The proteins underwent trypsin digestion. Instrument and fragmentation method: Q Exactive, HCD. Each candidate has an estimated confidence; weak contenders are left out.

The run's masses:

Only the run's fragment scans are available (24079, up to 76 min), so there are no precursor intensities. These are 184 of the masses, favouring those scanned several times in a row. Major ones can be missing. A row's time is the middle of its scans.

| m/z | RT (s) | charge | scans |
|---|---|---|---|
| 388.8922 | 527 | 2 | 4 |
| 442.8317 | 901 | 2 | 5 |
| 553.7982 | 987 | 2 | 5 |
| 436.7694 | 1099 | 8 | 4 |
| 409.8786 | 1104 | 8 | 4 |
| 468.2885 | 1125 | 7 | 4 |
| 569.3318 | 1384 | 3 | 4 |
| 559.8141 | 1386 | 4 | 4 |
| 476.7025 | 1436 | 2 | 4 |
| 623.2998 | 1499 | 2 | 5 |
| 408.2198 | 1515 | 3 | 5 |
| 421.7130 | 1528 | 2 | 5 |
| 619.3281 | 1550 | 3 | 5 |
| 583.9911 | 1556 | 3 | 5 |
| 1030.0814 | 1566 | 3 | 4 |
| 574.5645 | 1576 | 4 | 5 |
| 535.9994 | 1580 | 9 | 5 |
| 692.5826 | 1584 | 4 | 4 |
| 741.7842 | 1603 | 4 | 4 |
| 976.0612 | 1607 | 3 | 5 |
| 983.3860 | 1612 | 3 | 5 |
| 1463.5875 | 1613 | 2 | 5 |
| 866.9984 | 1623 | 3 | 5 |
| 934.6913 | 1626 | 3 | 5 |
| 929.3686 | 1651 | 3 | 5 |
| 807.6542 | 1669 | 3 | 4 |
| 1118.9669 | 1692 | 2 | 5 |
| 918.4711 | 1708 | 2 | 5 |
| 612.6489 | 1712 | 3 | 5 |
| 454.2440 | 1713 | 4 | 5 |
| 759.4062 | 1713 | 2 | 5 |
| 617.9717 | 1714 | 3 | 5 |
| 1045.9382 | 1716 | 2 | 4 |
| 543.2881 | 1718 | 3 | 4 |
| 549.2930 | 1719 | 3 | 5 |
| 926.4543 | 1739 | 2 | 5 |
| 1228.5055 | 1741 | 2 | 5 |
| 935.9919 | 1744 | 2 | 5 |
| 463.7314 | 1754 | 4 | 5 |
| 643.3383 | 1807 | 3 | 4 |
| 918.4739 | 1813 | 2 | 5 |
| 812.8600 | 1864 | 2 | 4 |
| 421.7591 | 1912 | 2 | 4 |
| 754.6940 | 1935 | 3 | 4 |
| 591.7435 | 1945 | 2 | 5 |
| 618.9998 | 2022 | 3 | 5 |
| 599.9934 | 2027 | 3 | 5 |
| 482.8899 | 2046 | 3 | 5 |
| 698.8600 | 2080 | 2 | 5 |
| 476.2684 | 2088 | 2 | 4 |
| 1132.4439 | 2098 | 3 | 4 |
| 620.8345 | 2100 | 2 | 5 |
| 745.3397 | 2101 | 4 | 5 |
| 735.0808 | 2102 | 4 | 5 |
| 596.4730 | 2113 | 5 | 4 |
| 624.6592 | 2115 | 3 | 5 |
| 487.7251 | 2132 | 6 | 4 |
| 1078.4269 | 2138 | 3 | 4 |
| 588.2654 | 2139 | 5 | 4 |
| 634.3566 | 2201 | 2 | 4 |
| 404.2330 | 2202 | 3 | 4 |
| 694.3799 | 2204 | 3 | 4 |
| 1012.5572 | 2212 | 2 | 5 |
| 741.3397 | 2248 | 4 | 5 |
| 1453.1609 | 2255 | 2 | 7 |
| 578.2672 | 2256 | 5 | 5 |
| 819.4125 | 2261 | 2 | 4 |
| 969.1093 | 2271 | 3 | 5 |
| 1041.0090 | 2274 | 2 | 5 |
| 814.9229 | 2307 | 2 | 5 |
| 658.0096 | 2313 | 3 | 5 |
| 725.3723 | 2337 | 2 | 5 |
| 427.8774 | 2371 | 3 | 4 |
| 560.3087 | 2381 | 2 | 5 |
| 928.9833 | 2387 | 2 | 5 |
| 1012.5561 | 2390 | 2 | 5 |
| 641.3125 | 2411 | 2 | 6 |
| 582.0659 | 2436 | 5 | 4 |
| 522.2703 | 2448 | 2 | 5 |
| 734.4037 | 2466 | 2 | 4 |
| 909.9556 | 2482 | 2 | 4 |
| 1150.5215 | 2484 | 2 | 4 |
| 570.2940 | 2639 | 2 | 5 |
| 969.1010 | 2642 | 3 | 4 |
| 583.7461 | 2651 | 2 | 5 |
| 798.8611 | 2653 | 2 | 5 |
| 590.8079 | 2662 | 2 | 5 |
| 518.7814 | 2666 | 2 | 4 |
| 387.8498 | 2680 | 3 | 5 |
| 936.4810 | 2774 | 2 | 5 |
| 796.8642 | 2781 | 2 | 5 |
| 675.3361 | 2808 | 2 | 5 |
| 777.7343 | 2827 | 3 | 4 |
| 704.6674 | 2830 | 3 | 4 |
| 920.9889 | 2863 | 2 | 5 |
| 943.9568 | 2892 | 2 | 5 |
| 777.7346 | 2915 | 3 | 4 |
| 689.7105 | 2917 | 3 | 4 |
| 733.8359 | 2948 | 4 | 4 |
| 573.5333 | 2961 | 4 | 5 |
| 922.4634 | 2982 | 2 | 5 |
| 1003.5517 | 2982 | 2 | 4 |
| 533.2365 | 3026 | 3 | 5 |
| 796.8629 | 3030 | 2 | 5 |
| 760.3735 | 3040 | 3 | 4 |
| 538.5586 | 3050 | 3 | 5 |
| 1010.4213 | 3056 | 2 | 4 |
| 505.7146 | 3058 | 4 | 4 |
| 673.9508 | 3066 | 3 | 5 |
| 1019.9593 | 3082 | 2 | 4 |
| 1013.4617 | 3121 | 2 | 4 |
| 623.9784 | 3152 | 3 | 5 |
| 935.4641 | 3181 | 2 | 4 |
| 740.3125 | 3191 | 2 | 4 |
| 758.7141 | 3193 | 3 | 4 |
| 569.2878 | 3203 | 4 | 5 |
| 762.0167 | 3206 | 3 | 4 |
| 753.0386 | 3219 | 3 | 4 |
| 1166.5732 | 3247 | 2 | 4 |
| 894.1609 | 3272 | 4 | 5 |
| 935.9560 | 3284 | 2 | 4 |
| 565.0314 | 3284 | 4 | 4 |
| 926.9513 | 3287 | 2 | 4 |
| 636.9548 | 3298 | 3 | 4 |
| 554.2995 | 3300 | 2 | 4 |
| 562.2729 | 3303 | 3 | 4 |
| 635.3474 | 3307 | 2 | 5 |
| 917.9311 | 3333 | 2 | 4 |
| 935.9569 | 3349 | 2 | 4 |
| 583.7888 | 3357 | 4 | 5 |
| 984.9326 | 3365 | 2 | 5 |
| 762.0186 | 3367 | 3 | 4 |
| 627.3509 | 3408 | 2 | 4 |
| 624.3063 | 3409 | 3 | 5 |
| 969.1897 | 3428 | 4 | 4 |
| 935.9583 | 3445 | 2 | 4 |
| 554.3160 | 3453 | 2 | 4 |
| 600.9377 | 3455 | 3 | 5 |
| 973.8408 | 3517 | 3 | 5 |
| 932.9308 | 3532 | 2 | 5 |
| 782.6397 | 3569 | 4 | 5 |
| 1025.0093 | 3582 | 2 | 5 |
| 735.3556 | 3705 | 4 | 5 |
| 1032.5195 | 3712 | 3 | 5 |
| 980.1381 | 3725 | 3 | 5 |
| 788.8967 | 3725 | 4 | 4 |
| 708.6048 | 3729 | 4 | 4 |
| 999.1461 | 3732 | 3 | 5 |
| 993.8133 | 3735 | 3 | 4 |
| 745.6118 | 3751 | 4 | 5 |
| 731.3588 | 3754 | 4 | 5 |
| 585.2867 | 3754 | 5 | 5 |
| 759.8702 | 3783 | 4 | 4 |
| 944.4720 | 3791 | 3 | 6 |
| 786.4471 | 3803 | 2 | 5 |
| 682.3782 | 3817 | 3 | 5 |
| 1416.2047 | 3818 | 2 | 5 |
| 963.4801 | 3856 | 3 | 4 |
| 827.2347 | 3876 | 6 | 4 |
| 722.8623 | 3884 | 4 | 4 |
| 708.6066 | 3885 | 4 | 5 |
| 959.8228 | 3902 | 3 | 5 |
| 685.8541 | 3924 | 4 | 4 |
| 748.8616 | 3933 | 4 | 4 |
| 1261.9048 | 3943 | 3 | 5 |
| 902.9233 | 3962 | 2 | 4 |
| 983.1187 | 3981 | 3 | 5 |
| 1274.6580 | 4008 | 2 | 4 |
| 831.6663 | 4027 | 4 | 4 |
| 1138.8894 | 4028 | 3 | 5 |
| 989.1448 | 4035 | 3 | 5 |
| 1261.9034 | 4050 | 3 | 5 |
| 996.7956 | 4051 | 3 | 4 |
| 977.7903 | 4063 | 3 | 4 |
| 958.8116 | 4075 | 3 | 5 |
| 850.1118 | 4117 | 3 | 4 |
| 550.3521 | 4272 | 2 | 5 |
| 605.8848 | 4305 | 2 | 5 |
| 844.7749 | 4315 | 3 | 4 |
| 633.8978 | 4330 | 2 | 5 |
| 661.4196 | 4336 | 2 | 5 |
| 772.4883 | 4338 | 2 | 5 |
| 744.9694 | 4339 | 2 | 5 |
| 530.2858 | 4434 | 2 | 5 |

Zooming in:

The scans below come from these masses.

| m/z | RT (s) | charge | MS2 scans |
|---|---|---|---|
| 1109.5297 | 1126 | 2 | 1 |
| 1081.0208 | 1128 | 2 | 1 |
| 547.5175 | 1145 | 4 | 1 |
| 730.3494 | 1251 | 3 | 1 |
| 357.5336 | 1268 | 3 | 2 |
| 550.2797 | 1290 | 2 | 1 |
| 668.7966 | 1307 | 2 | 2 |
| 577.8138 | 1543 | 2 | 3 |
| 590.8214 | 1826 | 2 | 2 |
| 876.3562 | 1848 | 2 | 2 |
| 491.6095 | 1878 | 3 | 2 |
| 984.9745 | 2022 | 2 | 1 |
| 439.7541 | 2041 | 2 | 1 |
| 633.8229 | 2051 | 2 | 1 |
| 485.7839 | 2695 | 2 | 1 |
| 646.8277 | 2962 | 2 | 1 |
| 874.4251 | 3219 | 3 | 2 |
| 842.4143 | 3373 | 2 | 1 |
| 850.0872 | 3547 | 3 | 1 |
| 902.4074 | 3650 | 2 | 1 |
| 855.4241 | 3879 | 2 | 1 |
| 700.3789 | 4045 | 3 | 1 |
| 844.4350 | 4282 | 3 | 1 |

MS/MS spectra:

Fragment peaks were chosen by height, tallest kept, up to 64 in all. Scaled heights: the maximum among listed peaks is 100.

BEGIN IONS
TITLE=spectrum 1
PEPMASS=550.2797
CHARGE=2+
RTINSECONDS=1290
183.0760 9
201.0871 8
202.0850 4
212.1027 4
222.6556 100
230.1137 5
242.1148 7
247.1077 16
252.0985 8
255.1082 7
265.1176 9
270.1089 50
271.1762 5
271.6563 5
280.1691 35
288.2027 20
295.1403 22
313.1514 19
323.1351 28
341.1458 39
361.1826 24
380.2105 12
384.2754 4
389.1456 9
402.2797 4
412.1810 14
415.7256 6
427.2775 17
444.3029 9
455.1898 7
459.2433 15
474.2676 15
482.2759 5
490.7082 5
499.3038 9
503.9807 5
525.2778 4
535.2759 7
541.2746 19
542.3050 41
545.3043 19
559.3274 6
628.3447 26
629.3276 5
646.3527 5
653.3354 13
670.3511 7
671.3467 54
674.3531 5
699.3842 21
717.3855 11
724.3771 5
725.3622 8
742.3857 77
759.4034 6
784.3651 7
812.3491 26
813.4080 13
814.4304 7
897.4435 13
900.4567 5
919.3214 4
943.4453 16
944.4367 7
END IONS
Assignments:
b2: 183.0760
internal AE: 201.0871
internal ASA-H2O: 212.1027
internal ASA: 230.1137
a3: 242.1148
b3-H2O: 252.0985
b3: 270.1089
y2-NH3: 271.1762
y2: 288.2027
a4: 313.1514
b4-H2O: 323.1351
b4: 341.1458
y6²⁺: 380.2105
b5: 412.1810
y7²⁺: 415.7256
y3-NH3: 427.2775
y3: 444.3029
y8²⁺: 459.2433
parent-H2O²⁺: 541.2746
y4-NH3: 542.3050
y4: 559.3274
y5-H2O: 670.3511
y5-NH3: 671.3467
y6-NH3: 742.3857
y6: 759.4034
b8: 812.3491
y7-NH3: 813.4080
y8-NH3: 900.4567
Best match: [Gln->pyro-Glu]-QASAAEDRIR
Probability correct: 0.99

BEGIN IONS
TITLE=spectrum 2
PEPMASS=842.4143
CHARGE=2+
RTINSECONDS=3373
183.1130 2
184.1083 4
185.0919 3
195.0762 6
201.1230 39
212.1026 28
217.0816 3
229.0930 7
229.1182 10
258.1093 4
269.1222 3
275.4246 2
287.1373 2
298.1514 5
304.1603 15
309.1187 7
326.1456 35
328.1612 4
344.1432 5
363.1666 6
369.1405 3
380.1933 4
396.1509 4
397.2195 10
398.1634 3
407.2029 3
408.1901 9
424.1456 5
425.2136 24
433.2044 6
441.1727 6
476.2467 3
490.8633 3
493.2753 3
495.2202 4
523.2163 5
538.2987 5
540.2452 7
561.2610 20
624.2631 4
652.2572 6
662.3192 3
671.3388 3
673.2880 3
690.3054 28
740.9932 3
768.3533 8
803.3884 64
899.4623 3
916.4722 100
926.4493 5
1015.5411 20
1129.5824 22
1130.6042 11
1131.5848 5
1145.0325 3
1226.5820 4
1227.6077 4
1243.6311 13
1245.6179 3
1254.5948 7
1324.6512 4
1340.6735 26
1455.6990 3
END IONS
Assignments:
internal PN-CO: 184.1083
a2: 201.1230
internal PN: 212.1026
internal NN: 229.0930
b2: 229.1182
internal EQ: 258.1093
y2-NH3: 287.1373
y2: 304.1603
internal PNN: 326.1456
internal NNV: 328.1612
b3: 344.1432
internal PNNV: 425.2136
y3: 433.2044
internal DPNN: 441.1727
internal PNNVI: 538.2987
y4: 561.2610
b6-NH3: 652.2572
y5: 690.3054
b7: 768.3533
y6: 803.3884
y7: 916.4722
y8: 1015.5411
y9: 1129.5824
y10: 1243.6311
y11: 1340.6735
y12: 1455.6990
Best match: DLDPNNVIIEQEER
Probability correct: 0.99

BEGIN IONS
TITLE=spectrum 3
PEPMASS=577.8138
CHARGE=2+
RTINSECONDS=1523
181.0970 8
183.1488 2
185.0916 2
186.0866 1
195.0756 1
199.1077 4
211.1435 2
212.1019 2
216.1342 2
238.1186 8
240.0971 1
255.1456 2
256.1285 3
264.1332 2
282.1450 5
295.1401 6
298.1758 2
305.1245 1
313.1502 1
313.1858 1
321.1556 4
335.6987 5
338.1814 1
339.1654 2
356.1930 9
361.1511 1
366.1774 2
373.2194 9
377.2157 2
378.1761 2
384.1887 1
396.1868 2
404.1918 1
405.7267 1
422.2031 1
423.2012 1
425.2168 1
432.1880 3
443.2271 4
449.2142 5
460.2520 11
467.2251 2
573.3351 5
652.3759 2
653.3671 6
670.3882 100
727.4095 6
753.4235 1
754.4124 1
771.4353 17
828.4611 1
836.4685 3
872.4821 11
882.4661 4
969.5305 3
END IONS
Assignments:
internal PT-H2O: 181.0970
internal PL-CO: 183.1488
internal SP: 185.0916
b3: 186.0866
internal PT: 199.1077
internal PL: 211.1435
internal GGP: 212.1019
internal GPT-H2O: 238.1186
internal GPT: 256.1285
internal PLS: 298.1758
internal GGPT: 313.1502
y6²⁺: 335.6987
y3-NH3: 356.1930
b5-H2O: 366.1774
y3: 373.2194
y7-H2O²⁺: 377.2157
b5: 384.1887
y4-NH3: 443.2271
y4: 460.2520
b6-H2O: 467.2251
y5: 573.3351
y6-H2O: 652.3759
y6-NH3: 653.3671
y6: 670.3882
y7-H2O: 753.4235
y7-NH3: 754.4124
y7: 771.4353
y8: 872.4821
y9: 969.5305
Best match: AGGPTTPLSPTR
Probability correct: 0.99

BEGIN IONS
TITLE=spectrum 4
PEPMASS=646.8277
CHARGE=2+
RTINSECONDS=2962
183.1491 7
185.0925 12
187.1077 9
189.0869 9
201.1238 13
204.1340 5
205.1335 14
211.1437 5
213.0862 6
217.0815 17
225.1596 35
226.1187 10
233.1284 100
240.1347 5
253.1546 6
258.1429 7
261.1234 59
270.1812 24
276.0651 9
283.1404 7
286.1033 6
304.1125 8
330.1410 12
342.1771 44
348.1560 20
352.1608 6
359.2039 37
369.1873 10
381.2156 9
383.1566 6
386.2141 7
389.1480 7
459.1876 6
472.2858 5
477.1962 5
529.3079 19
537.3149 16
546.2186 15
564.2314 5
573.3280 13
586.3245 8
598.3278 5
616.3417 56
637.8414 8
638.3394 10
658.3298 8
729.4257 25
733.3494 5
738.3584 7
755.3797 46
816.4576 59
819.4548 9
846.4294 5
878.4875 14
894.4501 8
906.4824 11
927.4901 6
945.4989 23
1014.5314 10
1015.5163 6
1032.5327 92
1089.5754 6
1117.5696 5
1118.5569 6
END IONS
Assignments:
internal IP-CO: 183.1491
internal PS: 185.0925
internal SE-CO: 189.0869
internal SI: 201.1238
internal IP: 211.1437
internal SE: 217.0815
a2: 233.1284
internal ISG-H2O: 240.1347
internal ISG: 258.1429
b2: 261.1234
internal SES-H2O: 286.1033
internal SES: 304.1125
b3-H2O: 330.1410
y3-NH3: 342.1771
b3: 348.1560
y3: 359.2039
b4-H2O: 459.1876
y4: 472.2858
b4: 477.1962
y5: 529.3079
b5-H2O: 546.2186
b5: 564.2314
y6-H2O: 598.3278
y6: 616.3417
y7: 729.4257
y8: 816.4576
y9-H2O: 927.4901
y9: 945.4989
y10-H2O: 1014.5314
y10: 1032.5327
Best match: [Delta:H(2)C(2)]-YASESISGIPSR
Probability correct: 0.85

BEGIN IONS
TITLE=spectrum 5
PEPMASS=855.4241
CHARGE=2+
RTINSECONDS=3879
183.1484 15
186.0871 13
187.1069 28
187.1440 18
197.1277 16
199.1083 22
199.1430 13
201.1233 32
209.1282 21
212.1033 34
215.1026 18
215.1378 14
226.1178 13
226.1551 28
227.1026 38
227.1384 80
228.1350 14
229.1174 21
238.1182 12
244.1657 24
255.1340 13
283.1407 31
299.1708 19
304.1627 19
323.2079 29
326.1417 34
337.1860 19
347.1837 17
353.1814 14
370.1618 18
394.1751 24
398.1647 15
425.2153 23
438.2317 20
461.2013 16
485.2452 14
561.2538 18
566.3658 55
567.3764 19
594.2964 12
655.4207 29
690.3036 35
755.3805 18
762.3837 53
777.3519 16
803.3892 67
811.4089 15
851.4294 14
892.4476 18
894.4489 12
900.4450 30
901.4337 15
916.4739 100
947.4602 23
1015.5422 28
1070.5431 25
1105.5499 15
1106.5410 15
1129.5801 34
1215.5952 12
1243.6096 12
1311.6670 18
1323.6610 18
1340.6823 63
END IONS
Against scan 2, this peptide measures about 26.02 Da heavier. The peaks in common include scan 2's y2, y5, y6, y7, y8, y9 and y11. Shifted by that mass: that scan's b2 to 255.1340, b3 to 370.1618.
Assignments:
a2: 227.1384
b2: 255.1340
y2: 304.1627
b3: 370.1618
internal PNNV: 425.2153
y5: 690.3036
b7-NH3: 777.3519
y6: 803.3892
y7: 916.4739
y8: 1015.5422
y9: 1129.5801
y11-NH3: 1323.6610
y11: 1340.6823
Best match: [Delta:H(2)C(2)]-DLDPNNVIIEQEER
Probability correct: 0.85

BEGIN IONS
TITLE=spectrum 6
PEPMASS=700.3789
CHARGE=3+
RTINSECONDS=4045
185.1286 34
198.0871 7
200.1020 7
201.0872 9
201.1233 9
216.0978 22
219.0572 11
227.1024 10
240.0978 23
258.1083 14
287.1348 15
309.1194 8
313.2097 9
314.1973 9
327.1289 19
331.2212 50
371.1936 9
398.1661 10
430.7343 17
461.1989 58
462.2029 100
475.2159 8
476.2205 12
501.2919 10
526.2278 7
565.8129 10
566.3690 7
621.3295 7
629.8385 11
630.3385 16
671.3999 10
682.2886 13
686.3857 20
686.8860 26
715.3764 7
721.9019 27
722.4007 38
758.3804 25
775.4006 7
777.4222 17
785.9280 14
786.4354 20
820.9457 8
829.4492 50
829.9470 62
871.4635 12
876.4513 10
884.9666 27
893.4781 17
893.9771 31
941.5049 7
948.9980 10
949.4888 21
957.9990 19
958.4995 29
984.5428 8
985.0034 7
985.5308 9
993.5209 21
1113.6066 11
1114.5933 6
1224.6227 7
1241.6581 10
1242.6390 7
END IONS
Assignments:
b2: 185.1286
internal QS-H2O: 198.0871
internal QA: 200.1020
internal AQ[Deamidated]: 201.0872
internal IS: 201.1233
internal QS: 216.0978
internal Q[Deamidated]Q: 258.1083
internal SQA: 287.1348
y2-H2O: 313.2097
y2-NH3: 314.1973
y2: 331.2212
internal LQE: 371.1936
y8²⁺: 501.2919
y9²⁺: 565.8129
y10-NH3²⁺: 621.3295
y10²⁺: 629.8385
y10²⁺+i: 630.3385
y11²⁺: 686.3857
y11²⁺+i: 686.8860
y12²⁺: 721.9019
y12²⁺+i: 722.4007
y6-NH3: 758.3804
y6: 775.4006
y13-NH3²⁺: 777.4222
y13²⁺: 785.9280
y13²⁺+i: 786.4354
y14²⁺: 829.4492
y14²⁺+i: 829.9470
y7-NH3: 871.4635
y15-NH3²⁺: 884.9666
y15²⁺: 893.4781
y15²⁺+i: 893.9771
y16-H2O²⁺: 948.9980
y16-NH3²⁺: 949.4888
y16²⁺: 957.9990
y16²⁺+i: 958.4995
y8-NH3: 984.5428
y17-NH3²⁺: 985.0034
y17²⁺: 993.5209
y10-NH3: 1241.6581
Best match: LAQ[Deamidated]QSQALQELISELDRR
Probability correct: 0.55
Other possibilities: LAQQ[Deamidated]SQALQELISELDRR, 0.30; LAQQSQ[Deamidated]ALQELISELDRR, 0.05
These differ only in where the modification sits.

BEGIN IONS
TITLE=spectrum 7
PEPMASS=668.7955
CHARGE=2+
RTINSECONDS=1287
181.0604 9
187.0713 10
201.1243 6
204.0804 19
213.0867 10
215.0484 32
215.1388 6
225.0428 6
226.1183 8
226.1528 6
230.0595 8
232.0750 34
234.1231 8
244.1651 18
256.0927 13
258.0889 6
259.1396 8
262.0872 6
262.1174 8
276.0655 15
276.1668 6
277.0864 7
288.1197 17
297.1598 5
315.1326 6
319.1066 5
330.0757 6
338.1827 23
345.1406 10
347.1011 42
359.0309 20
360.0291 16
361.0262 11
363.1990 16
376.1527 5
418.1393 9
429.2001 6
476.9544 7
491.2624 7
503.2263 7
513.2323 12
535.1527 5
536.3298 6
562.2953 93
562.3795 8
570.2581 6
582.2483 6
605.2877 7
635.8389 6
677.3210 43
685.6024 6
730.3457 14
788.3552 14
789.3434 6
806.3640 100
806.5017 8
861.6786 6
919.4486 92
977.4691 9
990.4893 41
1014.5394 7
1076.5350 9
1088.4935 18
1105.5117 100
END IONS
Assignments:
internal N[Deamidated]A: 187.0713
a2: 204.0804
b2: 232.0750
y2-NH3: 259.1396
internal C[Carbamidomethyl]N[Deamidated]: 276.0655
y2: 276.1668
internal DAQ: 315.1326
a3: 319.1066
b3-NH3: 330.0757
b3: 347.1011
y3: 363.1990
b4: 418.1393
internal N[Deamidated]AIE: 429.2001
y4: 491.2624
y5: 562.2953
y6: 677.3210
y7-H2O: 788.3552
y7-NH3: 789.3434
y7: 806.3640
y8: 919.4486
y9: 990.4893
y10-NH3: 1088.4935
y10: 1105.5117
Best match: AC[Carbamidomethyl]N[Deamidated]AIEDAQSTR
Probability correct: 0.99

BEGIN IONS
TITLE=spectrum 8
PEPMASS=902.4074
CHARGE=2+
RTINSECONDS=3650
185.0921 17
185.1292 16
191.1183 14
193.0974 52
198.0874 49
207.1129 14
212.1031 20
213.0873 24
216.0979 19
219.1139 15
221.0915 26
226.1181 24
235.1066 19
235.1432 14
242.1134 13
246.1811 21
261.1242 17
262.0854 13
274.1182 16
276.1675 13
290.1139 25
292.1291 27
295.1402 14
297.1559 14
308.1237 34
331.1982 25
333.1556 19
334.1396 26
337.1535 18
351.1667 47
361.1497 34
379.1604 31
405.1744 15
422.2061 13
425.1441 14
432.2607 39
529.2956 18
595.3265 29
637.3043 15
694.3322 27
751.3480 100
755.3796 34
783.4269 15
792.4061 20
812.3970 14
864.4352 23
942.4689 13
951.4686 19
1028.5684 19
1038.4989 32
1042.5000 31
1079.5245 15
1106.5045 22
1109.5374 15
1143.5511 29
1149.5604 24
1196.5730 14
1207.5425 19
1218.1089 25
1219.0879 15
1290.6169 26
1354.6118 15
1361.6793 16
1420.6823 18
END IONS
Assignments:
b3-H2O: 198.0874
b3: 216.0979
y2: 246.1811
a4: 351.1667
b4-H2O: 361.1497
b4: 379.1604
y3: 432.2607
y4: 595.3265
y6-CH4SO: 792.4061
y8-CH4SO: 1042.5000
y8: 1106.5045
y9-CH4SO: 1143.5511
y9: 1207.5425
y10-CH4SO: 1290.6169
y10: 1354.6118
Best match: ASGYAFTSYNM[Oxidation]YWVK
Probability correct: 0.99

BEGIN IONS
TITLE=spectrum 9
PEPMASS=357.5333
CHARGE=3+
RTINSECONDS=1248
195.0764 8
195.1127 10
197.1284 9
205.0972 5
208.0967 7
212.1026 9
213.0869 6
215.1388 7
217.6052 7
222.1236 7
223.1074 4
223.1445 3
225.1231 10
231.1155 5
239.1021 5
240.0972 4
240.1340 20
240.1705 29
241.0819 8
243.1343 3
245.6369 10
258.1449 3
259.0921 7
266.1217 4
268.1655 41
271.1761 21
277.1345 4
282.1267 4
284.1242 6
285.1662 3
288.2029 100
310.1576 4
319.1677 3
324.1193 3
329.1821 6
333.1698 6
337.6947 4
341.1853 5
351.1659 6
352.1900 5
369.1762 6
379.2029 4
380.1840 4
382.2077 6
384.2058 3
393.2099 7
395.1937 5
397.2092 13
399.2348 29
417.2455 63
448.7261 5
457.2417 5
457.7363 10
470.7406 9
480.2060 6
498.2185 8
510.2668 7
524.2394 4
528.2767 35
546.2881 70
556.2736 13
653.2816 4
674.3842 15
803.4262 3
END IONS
Assignments:
internal EL-CO: 215.1388
internal EL-H2O: 225.1231
internal EK-H2O: 240.1340
a2: 240.1705
internal EE-H2O: 241.0819
internal EL: 243.1343
internal EK: 258.1449
internal EE: 259.0921
b2: 268.1655
y2-NH3: 271.1761
y2: 288.2029
y5-NH3²⁺: 329.1821
y5²⁺: 337.6947
b3-NH3: 380.1840
y6-H2O²⁺: 393.2099
b3: 397.2092
y3-H2O: 399.2348
y3: 417.2455
y7-H2O²⁺: 457.2417
y7-NH3²⁺: 457.7363
y4-H2O: 528.2767
y4: 546.2881
y5: 674.3842
y6: 803.4262
Best match: [Delta:H(2)C(2)]-LQEKEELR
Probability correct: 0.90

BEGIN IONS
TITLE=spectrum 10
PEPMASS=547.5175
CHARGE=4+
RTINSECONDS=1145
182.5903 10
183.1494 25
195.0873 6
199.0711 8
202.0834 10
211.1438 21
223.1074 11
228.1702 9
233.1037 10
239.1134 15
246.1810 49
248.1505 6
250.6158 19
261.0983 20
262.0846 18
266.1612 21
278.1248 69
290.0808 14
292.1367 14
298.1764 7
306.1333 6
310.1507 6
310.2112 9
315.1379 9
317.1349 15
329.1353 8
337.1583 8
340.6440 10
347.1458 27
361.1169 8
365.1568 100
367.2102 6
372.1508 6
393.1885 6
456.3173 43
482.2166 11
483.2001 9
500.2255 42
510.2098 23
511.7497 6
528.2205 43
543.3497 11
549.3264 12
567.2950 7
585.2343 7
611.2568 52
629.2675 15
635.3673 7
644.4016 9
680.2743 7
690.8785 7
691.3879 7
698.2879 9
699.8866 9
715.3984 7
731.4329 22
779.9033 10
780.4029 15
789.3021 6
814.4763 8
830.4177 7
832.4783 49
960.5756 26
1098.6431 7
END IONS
Assignments:
internal PI-CO: 183.1494
internal NS: 202.0834
internal PI: 211.1438
y2-H2O: 228.1702
internal TH: 239.1134
y2: 246.1810
b2-NH3: 261.0983
internal TC[Carbamidomethyl]: 262.0846
internal HK: 266.1612
b2: 278.1248
internal C[Carbamidomethyl]E: 290.0808
internal SPI: 298.1764
b5-H2O²⁺: 306.1333
internal ATH: 310.1507
internal PIV: 310.2112
b5²⁺: 315.1379
a3: 337.1583
b3-H2O: 347.1458
internal C[Carbamidomethyl]EA: 361.1169
b3: 365.1568
internal THK: 367.2102
y4: 456.3173
a4: 500.2255
b4-H2O: 510.2098
b4: 528.2205
y5: 543.3497
y10²⁺: 549.3264
b5-H2O: 611.2568
b5: 629.2675
y12²⁺: 635.3673
y6: 644.4016
y13-H2O²⁺: 690.8785
y13²⁺: 699.8866
y7: 731.4329
y14²⁺: 779.9033
y14²⁺+i: 780.4029
b6: 789.3021
y8-H2O: 814.4763
y15²⁺: 830.4177
y8: 832.4783
y9: 960.5756
Best match: [Delta:H(2)C(2)]-HNSYTC[Carbamidomethyl]EATHKTSTSPIVK
Probability correct: 0.85

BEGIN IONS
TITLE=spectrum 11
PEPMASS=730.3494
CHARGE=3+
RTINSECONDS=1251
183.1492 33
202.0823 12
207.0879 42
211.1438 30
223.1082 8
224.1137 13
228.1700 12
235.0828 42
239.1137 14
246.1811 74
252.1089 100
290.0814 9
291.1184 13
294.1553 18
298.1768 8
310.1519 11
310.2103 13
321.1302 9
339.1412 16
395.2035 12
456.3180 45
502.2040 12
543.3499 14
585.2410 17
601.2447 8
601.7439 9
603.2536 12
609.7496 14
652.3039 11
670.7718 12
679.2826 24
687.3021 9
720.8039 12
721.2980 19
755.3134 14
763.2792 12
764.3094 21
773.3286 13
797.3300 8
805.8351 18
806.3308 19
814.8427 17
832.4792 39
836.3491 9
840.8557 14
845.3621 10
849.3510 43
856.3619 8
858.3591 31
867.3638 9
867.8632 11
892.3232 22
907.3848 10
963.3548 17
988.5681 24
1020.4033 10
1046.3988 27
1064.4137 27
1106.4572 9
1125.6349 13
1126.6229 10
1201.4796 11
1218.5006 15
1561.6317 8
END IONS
Relative to scan 10, this peptide measures about 1.99 Da heavier. Shared peaks include scan 10's y2, y4, y5 and y8.
Assignments:
internal PI-CO: 183.1492
internal NS: 202.0823
internal PI: 211.1438
a2: 224.1137
y2-H2O: 228.1700
b2-NH3: 235.0828
internal TH: 239.1137
y2: 246.1811
b2: 252.1089
internal C[Carbamidomethyl]E: 290.0814
internal HK[Formyl]: 294.1553
internal SPI: 298.1768
internal ATH: 310.1519
internal PIV: 310.2103
b3-H2O: 321.1302
b3: 339.1412
internal THK[Formyl]: 395.2035
y4: 456.3180
b4: 502.2040
y5: 543.3499
b5-H2O: 585.2410
b10²⁺: 601.2447
b10²⁺+i: 601.7439
b5: 603.2536
b11-NH3²⁺: 670.7718
b11²⁺: 679.2826
b12-H2O²⁺: 720.8039
b12-NH3²⁺: 721.2980
b6: 763.2792
b13-H2O²⁺: 764.3094
b13²⁺: 773.3286
b14-H2O²⁺: 814.8427
y8: 832.4792
b15-H2O²⁺: 858.3591
b15²⁺: 867.3638
b15²⁺+i: 867.8632
b7: 892.3232
b16-NH3²⁺: 907.3848
b8: 963.3548
y9: 988.5681
b9-H2O: 1046.3988
b9: 1064.4137
y10: 1125.6349
b10: 1201.4796
Best match: HNSYTC[Carbamidomethyl]EATHK[Formyl]TSTSPIVK
Probability correct: 0.90

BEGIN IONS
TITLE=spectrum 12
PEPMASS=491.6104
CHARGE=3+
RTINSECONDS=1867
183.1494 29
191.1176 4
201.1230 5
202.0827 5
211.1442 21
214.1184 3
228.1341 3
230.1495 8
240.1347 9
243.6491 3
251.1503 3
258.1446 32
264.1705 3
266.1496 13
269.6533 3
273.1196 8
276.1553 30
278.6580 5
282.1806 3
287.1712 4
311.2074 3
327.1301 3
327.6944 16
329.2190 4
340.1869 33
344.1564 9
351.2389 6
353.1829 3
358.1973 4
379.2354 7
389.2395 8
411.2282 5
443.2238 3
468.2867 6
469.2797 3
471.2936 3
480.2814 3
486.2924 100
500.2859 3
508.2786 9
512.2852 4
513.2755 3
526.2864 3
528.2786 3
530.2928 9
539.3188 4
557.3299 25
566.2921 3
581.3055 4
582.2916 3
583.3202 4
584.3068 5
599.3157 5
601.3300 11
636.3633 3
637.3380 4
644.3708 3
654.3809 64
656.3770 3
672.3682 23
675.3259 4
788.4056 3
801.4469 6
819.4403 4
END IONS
Assignments:
b3: 214.1184
y6-NH3: 513.2755
y7-NH3: 584.3068
y7: 601.3300
Best match: AAASNRAARAAAAAAR at M+3
Probability correct: 0.40
Other possibilities: PLASGIRSSSQPAAK at M+3, 0.10
Different peptides fit this precursor.

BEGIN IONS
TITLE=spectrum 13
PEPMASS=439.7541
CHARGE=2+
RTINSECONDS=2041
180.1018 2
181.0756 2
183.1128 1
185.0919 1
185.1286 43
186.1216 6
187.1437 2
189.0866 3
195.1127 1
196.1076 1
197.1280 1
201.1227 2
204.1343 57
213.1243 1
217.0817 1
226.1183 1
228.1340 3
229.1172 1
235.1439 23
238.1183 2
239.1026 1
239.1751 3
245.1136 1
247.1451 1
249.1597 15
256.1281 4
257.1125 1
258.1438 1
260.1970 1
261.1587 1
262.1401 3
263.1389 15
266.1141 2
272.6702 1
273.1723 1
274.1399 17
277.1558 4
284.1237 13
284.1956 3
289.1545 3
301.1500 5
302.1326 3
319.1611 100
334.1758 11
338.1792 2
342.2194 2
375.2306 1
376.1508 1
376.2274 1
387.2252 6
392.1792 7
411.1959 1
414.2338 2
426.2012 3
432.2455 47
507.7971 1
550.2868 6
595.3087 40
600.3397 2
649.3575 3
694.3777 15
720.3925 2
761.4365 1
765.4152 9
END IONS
Assignments:
b2: 185.1286
internal ID-CO: 201.1227
y1: 204.1343
internal ID: 229.1172
internal VY-CO: 235.1439
internal YI-CO: 249.1597
internal VY: 263.1389
internal YI: 277.1558
b3: 284.1956
y4-H2O²⁺: 289.1545
y2-H2O: 301.1500
y2-NH3: 302.1326
y2: 319.1611
internal AVY: 334.1758
internal YID: 392.1792
y3-H2O: 414.2338
y3: 432.2455
y4: 595.3087
y5: 694.3777
y6: 765.4152
Best match: LAVYIDK[Carbamidomethyl]
Probability correct: 0.75

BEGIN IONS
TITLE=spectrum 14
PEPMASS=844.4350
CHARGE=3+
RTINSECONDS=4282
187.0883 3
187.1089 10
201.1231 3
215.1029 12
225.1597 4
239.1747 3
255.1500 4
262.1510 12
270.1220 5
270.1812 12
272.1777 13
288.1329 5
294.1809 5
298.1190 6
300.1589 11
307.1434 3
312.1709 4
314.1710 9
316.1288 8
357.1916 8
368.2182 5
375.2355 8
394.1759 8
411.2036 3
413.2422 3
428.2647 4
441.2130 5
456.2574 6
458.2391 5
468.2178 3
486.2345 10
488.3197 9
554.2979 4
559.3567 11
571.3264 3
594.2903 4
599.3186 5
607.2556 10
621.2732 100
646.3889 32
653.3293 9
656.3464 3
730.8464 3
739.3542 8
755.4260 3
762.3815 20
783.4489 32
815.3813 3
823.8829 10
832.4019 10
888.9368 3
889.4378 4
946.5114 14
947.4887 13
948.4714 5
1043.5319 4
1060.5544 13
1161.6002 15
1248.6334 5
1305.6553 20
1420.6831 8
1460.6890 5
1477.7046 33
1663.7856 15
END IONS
Assignments:
internal IS: 201.1231
y2: 262.1510
internal LGV: 270.1812
internal EW-CO: 288.1329
internal EW-H2O: 298.1190
b3: 300.1589
internal EW: 316.1288
internal WLG: 357.1916
y3: 375.2355
internal WLGV: 456.2574
a4: 458.2391
b4: 486.2345
y4: 488.3197
y5: 559.3567
a5: 571.3264
b5: 599.3186
y6: 646.3889
y12²⁺: 653.3293
b6: 656.3464
y14-NH3²⁺: 730.8464
y14²⁺: 739.3542
y7: 783.4489
y15-NH3²⁺: 823.8829
y15²⁺: 832.4019
y16²⁺: 888.9368
y16²⁺+i: 889.4378
y8: 946.5114
y9-NH3: 1043.5319
y9: 1060.5544
y10: 1161.6002
y11: 1248.6334
y12: 1305.6553
y13: 1420.6831
y14-NH3: 1460.6890
y14: 1477.7046
y15: 1663.7856
Best match: GLEWLGVIWGDGSTNYHSALISR
Probability correct: 0.90

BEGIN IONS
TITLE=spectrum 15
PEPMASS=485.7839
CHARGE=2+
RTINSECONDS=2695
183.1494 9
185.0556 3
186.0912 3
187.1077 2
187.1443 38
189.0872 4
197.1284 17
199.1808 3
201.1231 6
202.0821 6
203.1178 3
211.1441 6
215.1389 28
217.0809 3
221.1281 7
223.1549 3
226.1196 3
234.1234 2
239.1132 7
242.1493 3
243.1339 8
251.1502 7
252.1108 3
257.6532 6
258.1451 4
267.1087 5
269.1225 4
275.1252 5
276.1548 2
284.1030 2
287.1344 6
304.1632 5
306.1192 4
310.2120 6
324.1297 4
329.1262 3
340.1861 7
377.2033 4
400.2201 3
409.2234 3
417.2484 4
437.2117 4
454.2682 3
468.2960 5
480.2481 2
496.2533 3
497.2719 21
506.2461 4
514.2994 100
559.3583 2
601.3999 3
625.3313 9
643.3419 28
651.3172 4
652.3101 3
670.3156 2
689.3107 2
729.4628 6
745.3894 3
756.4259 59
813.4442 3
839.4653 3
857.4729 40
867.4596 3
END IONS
Assignments:
internal PL-CO: 183.1494
a2: 187.1443
b2-H2O: 197.1284
internal PL: 211.1441
b2: 215.1389
internal LE: 243.1339
y4²⁺: 257.6532
y2-NH3: 287.1344
y2: 304.1632
b3-H2O: 310.2120
internal LEP: 340.1861
y3-NH3: 400.2201
y3: 417.2484
y4-NH3: 497.2719
y4: 514.2994
y5-H2O: 625.3313
y5: 643.3419
y6: 756.4259
y7-H2O: 839.4653
y7: 857.4729
Best match: ITLEPLER
Probability correct: 0.99

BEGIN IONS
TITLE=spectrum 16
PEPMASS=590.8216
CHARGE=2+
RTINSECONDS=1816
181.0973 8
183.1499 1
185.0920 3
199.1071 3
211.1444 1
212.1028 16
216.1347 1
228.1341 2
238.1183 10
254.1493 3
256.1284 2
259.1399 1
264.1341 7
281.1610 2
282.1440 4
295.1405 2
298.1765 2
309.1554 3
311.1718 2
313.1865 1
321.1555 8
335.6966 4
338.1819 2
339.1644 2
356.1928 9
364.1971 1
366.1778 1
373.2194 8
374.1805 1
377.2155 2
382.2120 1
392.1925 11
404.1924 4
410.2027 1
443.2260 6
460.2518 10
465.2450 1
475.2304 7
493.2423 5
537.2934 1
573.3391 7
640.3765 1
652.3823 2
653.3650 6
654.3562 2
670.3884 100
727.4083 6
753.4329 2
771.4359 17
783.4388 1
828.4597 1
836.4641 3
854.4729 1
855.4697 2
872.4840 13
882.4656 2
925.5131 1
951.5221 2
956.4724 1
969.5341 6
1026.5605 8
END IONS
Compared with scan 3, this peptide measures about 26.02 Da heavier. Recurring here: that scan's y3, y4, y5, y6, y6²⁺, y7, y8 and y9. Moved by the same mass: scan 3's b3 to 212.1028, b5 to 410.2027.
Assignments:
internal PT-H2O: 181.0973
internal PL-CO: 183.1499
internal SP: 185.0920
internal PT: 199.1071
internal PL: 211.1444
b3: 212.1028
internal GPT-H2O: 238.1183
internal GPT: 256.1284
y2-NH3: 259.1399
a4: 281.1610
internal PLS: 298.1765
b4: 309.1554
y6²⁺: 335.6966
y3-NH3: 356.1928
y3: 373.2194
y7-H2O²⁺: 377.2155
b5-H2O: 392.1925
b5: 410.2027
y4-NH3: 443.2260
y4: 460.2518
b6-H2O: 493.2423
y5: 573.3391
y6-H2O: 652.3823
y6-NH3: 653.3650
y6: 670.3884
y7: 771.4359
y8-H2O: 854.4729
y8: 872.4840
y9-H2O: 951.5221
y9: 969.5341
y10: 1026.5605
Best match: [Delta:H(2)C(2)]-AGGPTTPLSPTR
Probability correct: 0.90

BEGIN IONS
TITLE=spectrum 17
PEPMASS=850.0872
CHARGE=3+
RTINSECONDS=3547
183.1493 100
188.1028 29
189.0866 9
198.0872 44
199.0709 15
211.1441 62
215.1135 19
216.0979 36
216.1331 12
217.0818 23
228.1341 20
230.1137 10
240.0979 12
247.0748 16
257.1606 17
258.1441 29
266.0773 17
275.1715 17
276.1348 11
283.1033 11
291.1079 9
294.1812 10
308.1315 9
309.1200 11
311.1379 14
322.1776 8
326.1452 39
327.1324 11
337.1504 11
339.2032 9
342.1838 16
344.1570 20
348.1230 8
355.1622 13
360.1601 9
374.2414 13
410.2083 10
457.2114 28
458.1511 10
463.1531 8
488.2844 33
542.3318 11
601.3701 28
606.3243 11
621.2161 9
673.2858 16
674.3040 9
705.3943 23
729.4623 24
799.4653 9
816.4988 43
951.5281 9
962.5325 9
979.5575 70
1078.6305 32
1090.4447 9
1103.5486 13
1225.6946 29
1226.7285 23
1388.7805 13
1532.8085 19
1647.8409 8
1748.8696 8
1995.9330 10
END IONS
Assignments:
internal PI-CO: 183.1493
a2: 188.1028
internal DT-CO: 189.0866
b2-H2O: 198.0872
b2-NH3: 199.0709
internal PI: 211.1441
b2: 216.0979
internal SK: 216.1331
internal DT: 217.0818
internal LN: 228.1341
internal TQ: 230.1137
internal MD: 247.0748
y2-H2O: 257.1606
y2-NH3: 258.1441
y2: 275.1715
internal YF: 311.1379
b3-H2O: 326.1452
b3-NH3: 327.1324
internal QPI: 339.2032
internal PIM: 342.1838
b3: 344.1570
internal MDT: 348.1230
internal IMD: 360.1601
y3: 374.2414
internal YFV: 410.2083
internal PIMD: 457.2114
internal MDTD: 463.1531
y4: 488.2844
y5: 601.3701
internal PIMDTD: 673.2858
y6: 729.4623
y7-NH3: 799.4653
y7: 816.4988
y8-NH3: 962.5325
y8: 979.5575
y9: 1078.6305
y10: 1225.6946
y13: 1532.8085
y14: 1647.8409
y15: 1748.8696
Best match: NTQPIMDTDGSYFVYSKLNVQK
Probability correct: 0.99

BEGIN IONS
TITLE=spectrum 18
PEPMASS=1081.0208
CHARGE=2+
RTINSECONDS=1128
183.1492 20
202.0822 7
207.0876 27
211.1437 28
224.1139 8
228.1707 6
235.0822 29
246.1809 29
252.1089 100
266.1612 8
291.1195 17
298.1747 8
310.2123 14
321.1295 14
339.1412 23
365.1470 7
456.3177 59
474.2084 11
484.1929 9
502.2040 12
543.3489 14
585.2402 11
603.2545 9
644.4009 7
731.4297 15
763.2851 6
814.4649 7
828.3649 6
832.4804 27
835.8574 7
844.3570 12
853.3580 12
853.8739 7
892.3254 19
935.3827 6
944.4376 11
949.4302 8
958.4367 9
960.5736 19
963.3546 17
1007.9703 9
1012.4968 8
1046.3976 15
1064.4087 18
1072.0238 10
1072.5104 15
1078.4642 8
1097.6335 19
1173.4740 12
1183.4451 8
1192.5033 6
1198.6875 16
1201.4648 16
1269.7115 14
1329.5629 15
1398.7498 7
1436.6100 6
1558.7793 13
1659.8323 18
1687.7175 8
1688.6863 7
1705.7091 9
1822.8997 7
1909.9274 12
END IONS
Against scan 10, the neutral mass is about 26.01 Da lighter. Shared peaks include scan 10's y2, y4, y5, y6, y7, y8 and y9. Moved by the same mass: that scan's b2 to 252.1089, b3 to 339.1412, b4 to 502.2040, b5 to 603.2545, b6 to 763.2851.
Assignments:
internal PI-CO: 183.1492
internal NS: 202.0822
internal PI: 211.1437
a2: 224.1139
y2-H2O: 228.1707
b2-NH3: 235.0822
y2: 246.1809
b2: 252.1089
internal HK: 266.1612
internal SPI: 298.1747
internal PIV: 310.2123
b3-H2O: 321.1295
b3: 339.1412
internal NSY: 365.1470
y4: 456.3177
a4: 474.2084
b4-H2O: 484.1929
b4: 502.2040
y5: 543.3489
b5-H2O: 585.2402
b5: 603.2545
y6: 644.4009
y7: 731.4297
b6: 763.2851
y8-H2O: 814.4649
y8: 832.4804
b15-H2O²⁺: 844.3570
b15²⁺: 853.3580
b7: 892.3254
b17-H2O²⁺: 949.4302
b17²⁺: 958.4367
y9: 960.5736
b8: 963.3546
b18²⁺: 1007.9703
y18²⁺: 1012.4968
b9-H2O: 1046.3976
b9: 1064.4087
parent-H2O²⁺: 1072.0238
parent-NH3²⁺: 1072.5104
y10: 1097.6335
a10: 1173.4740
b10-H2O: 1183.4451
y11: 1198.6875
b10: 1201.4648
y12: 1269.7115
b11: 1329.5629
y13: 1398.7498
y14: 1558.7793
y15: 1659.8323
b15-H2O: 1687.7175
b15-NH3: 1688.6863
b15: 1705.7091
y16: 1822.8997
y17: 1909.9274
Best match: HNSYTC[Carbamidomethyl]EATHKTSTSPIVK
Probability correct: 0.99

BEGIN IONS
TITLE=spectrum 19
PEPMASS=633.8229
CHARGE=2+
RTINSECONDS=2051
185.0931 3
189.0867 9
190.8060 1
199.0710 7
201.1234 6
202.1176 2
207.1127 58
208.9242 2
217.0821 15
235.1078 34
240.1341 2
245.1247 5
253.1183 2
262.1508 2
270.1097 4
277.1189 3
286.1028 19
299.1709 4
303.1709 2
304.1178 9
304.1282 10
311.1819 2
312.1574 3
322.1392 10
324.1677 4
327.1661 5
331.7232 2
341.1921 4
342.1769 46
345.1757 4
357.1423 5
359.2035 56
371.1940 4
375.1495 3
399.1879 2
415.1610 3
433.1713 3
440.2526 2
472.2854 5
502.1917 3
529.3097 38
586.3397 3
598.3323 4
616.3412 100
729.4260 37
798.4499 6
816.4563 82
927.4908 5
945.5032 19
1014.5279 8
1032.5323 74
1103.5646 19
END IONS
Relative to scan 4, the neutral mass is about 26.01 Da lighter. Shared peaks include that scan's y3, y4, y5, y6, y7, y8, y9 and y10. Shifted by that mass: that scan's b2 to 235.1078, b3 to 322.1392.
Assignments:
internal PS: 185.0931
internal SE-CO: 189.0867
internal SE-H2O: 199.0710
internal SI: 201.1234
a2: 207.1127
internal SE: 217.0821
b2: 235.1078
y2-NH3: 245.1247
y2: 262.1508
b3-H2O: 304.1282
b3: 322.1392
y3-H2O: 341.1921
y3-NH3: 342.1769
internal SISG: 345.1757
y3: 359.2035
internal ASES: 375.1495
b4-H2O: 433.1713
y4: 472.2854
y5: 529.3097
y6-H2O: 598.3323
y6: 616.3412
y7: 729.4260
y8-H2O: 798.4499
y8: 816.4563
y9-H2O: 927.4908
y9: 945.5032
y10-H2O: 1014.5279
y10: 1032.5323
y11: 1103.5646
Best match: YASESISGIPSR
Probability correct: 0.99

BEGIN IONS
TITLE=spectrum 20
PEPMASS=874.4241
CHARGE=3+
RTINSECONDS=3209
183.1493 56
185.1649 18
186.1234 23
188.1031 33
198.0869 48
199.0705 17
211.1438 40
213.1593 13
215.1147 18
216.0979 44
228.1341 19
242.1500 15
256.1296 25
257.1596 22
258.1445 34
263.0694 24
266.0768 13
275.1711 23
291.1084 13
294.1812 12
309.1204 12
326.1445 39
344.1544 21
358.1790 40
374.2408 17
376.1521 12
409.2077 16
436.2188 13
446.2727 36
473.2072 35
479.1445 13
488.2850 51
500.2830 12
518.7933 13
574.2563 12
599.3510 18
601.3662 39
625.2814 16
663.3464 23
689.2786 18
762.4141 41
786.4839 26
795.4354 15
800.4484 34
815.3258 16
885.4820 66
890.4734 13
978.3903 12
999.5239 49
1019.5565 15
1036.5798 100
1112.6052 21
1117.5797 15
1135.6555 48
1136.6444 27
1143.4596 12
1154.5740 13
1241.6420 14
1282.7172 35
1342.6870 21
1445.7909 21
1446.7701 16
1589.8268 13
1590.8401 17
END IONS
Relative to scan 17, the neutral mass is about 73.01 Da heavier. The peaks in common include scan 17's b2, b3, y2, y3, y4 and y5.
Assignments:
internal PI-CO: 183.1493
a2: 188.1031
b2-H2O: 198.0869
b2-NH3: 199.0705
internal PI: 211.1438
b2: 216.0979
internal LN: 228.1341
y2-H2O: 257.1596
y2-NH3: 258.1445
internal M[Oxidation]D: 263.0694
y2: 275.1711
b3-H2O: 326.1445
b3: 344.1544
internal PIM[Oxidation]: 358.1790
y3: 374.2408
internal IM[Oxidation]D: 376.1521
internal YSK[Carbamidomethyl]: 436.2188
internal PIM[Oxidation]D: 473.2072
internal M[Oxidation]DTD: 479.1445
y4: 488.2850
internal SK[Carbamidomethyl]LN: 500.2830
y8²⁺: 518.7933
internal PIM[Oxidation]DT: 574.2563
y5: 601.3662
internal PIM[Oxidation]DTD: 689.2786
y6: 786.4839
y8-NH3: 1019.5565
y8: 1036.5798
y9: 1135.6555
y10: 1282.7172
y11: 1445.7909
y13: 1589.8268
y13+i: 1590.8401
Best match: NTQPIM[Oxidation]DTDGSYFVYSK[Carbamidomethyl]LNVQK
Probability correct: 0.85

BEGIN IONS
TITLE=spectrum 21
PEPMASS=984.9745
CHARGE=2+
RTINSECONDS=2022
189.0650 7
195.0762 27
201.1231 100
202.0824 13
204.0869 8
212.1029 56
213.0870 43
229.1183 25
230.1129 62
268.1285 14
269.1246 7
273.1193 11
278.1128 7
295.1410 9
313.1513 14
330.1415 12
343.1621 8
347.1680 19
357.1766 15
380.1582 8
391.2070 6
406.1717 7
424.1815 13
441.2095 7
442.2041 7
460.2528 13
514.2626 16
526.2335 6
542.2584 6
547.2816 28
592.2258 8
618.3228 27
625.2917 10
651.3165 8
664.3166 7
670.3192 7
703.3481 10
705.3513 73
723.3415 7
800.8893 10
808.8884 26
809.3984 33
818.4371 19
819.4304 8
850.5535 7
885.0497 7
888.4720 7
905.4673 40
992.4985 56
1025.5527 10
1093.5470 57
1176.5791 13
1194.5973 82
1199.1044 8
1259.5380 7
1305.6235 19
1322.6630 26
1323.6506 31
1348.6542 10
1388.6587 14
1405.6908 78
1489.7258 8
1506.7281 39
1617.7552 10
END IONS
Assignments:
internal SL: 201.1231
internal TQ-H2O: 212.1029
internal TQ: 230.1129
y2-NH3: 273.1193
y3-NH3: 330.1415
y3: 347.1680
y4: 460.2528
y5: 547.2816
y6: 618.3228
y14-H2O²⁺: 703.3481
y7: 705.3513
y8: 818.4371
y9: 905.4673
y10: 992.4985
y11: 1093.5470
y12-H2O: 1176.5791
y12: 1194.5973
y13-NH3: 1305.6235
y13: 1322.6630
y14-H2O: 1405.6908
Best match: [Acetyl]-DIQM[Oxidation]TQTTSSLSASLGDR
Probability correct: 0.90

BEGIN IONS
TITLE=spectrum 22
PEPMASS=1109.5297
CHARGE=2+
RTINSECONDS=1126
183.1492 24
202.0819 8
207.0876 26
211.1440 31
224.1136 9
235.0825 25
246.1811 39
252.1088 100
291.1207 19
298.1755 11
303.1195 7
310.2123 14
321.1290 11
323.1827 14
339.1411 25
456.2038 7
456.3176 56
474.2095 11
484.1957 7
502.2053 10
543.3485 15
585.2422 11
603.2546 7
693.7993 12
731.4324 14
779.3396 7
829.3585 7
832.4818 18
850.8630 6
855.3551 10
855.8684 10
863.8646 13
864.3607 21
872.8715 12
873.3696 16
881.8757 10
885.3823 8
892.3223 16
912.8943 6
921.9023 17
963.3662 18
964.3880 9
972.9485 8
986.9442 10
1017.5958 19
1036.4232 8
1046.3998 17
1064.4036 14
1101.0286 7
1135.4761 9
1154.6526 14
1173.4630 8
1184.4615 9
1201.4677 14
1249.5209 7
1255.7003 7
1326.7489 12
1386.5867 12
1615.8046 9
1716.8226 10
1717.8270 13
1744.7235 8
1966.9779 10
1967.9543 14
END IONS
Relative to scan 18, the neutral mass is about 57.02 Da heavier. The peaks in common include that scan's b8, b9, b10, y2, y4, y5, y7 and y8. Shifted by that mass, divided by the ion's charge: scan 18's b11 to 1386.5867, b15²⁺ to 881.8757, b17²⁺ to 986.9442, y9 to 1017.5958, y10 to 1154.6526.
Assignments:
internal PI-CO: 183.1492
internal NS: 202.0819
internal PI: 211.1440
a2: 224.1136
b2-NH3: 235.0825
y2: 246.1811
b2: 252.1088
internal SPI: 298.1755
internal PIV: 310.2123
b3-H2O: 321.1290
internal HK[Carbamidomethyl]: 323.1827
b3: 339.1411
y4: 456.3176
a4: 474.2095
b4-H2O: 484.1957
b4: 502.2053
y5: 543.3485
b5-H2O: 585.2422
b5: 603.2546
b11²⁺: 693.7993
y7: 731.4324
b14-H2O²⁺: 829.3585
y8: 832.4818
b15-H2O²⁺: 872.8715
b15-NH3²⁺: 873.3696
b15²⁺: 881.8757
b7: 892.3223
b8: 963.3662
b17²⁺: 986.9442
y9: 1017.5958
b9-H2O: 1046.3998
b9: 1064.4036
parent-NH3²⁺: 1101.0286
y10: 1154.6526
b10: 1201.4677
y11: 1255.7003
y12: 1326.7489
b11: 1386.5867
y14: 1615.8046
b15-H2O: 1744.7235
y17: 1966.9779
Best match: HNSYTC[Carbamidomethyl]EATHK[Carbamidomethyl]TSTSPIVK
Probability correct: 0.90

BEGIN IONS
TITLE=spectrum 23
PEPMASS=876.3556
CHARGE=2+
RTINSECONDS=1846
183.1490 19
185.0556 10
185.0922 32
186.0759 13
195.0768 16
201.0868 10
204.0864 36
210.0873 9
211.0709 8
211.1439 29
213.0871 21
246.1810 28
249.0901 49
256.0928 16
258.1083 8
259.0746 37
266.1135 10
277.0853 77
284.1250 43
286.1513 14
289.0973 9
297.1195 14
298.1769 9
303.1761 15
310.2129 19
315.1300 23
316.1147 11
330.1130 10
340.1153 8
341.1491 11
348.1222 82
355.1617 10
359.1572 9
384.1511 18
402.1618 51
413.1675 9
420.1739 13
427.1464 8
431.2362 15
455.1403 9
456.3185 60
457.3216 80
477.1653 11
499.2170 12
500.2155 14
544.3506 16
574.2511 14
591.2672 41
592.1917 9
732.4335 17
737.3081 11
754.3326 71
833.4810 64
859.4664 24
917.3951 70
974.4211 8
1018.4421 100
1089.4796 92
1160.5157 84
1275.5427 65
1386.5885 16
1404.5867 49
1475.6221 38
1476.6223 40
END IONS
Assignments:
internal EA: 201.0868
b2-CH4SO: 213.0871
a2: 249.0901
internal DAA: 258.1083
b2-H2O: 259.0746
b2: 277.0853
b3-CH4SO: 284.1250
y2-NH3: 286.1513
internal C[Carbamidomethyl]Q: 289.0973
y2: 303.1761
internal AED: 316.1147
b3-H2O: 330.1130
b3: 348.1222
internal DAAT: 359.1572
b4-CH4SO: 413.1675
y3: 431.2362
b4: 477.1653
internal ATYY: 499.2170
y4: 591.2672
b5: 592.1917
y5-NH3: 737.3081
y5: 754.3326
y6: 917.3951
y7: 1018.4421
y8: 1089.4796
y9: 1160.5157
y10: 1275.5427
y11: 1404.5867
y12: 1475.6221
y12+i: 1476.6223
Best match: M[Oxidation]EAEDAATYYC[Carbamidomethyl]QQR
Probability correct: 0.99

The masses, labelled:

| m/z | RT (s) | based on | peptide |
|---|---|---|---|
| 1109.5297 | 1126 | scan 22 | HNSYTC[Carbamidomethyl]EATHK[Carbamidomethyl]TSTSPIVK |
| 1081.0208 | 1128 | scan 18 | HNSYTC[Carbamidomethyl]EATHKTSTSPIVK |
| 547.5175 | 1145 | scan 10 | [Delta:H(2)C(2)]-HNSYTC[Carbamidomethyl]EATHKTSTSPIVK |
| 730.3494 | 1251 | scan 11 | HNSYTC[Carbamidomethyl]EATHK[Formyl]TSTSPIVK |
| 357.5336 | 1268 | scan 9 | [Delta:H(2)C(2)]-LQEKEELR |
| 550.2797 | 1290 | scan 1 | [Gln->pyro-Glu]-QASAAEDRIR |
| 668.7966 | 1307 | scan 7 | AC[Carbamidomethyl]N[Deamidated]AIEDAQSTR |
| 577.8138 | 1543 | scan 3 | AGGPTTPLSPTR |
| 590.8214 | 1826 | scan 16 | [Delta:H(2)C(2)]-AGGPTTPLSPTR |
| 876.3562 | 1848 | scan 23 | M[Oxidation]EAEDAATYYC[Carbamidomethyl]QQR |
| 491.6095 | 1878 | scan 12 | AAASNRAARAAAAAAR at M+3 (only a guess) |
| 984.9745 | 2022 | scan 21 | [Acetyl]-DIQM[Oxidation]TQTTSSLSASLGDR |
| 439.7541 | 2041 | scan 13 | LAVYIDK[Carbamidomethyl] (uncertain) |
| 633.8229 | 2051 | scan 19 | YASESISGIPSR |
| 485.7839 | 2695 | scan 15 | ITLEPLER |
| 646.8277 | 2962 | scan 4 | [Delta:H(2)C(2)]-YASESISGIPSR |
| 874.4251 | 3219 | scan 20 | NTQPIM[Oxidation]DTDGSYFVYSK[Carbamidomethyl]LNVQK |
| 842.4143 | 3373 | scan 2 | DLDPNNVIIEQEER |
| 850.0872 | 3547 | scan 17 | NTQPIMDTDGSYFVYSKLNVQK |
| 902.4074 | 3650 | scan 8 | ASGYAFTSYNM[Oxidation]YWVK |
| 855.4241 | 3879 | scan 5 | [Delta:H(2)C(2)]-DLDPNNVIIEQEER |
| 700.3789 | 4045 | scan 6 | LAQ[Deamidated]QSQALQELISELDRR (site uncertain) |
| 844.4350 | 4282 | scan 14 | GLEWLGVIWGDGSTNYHSALISR |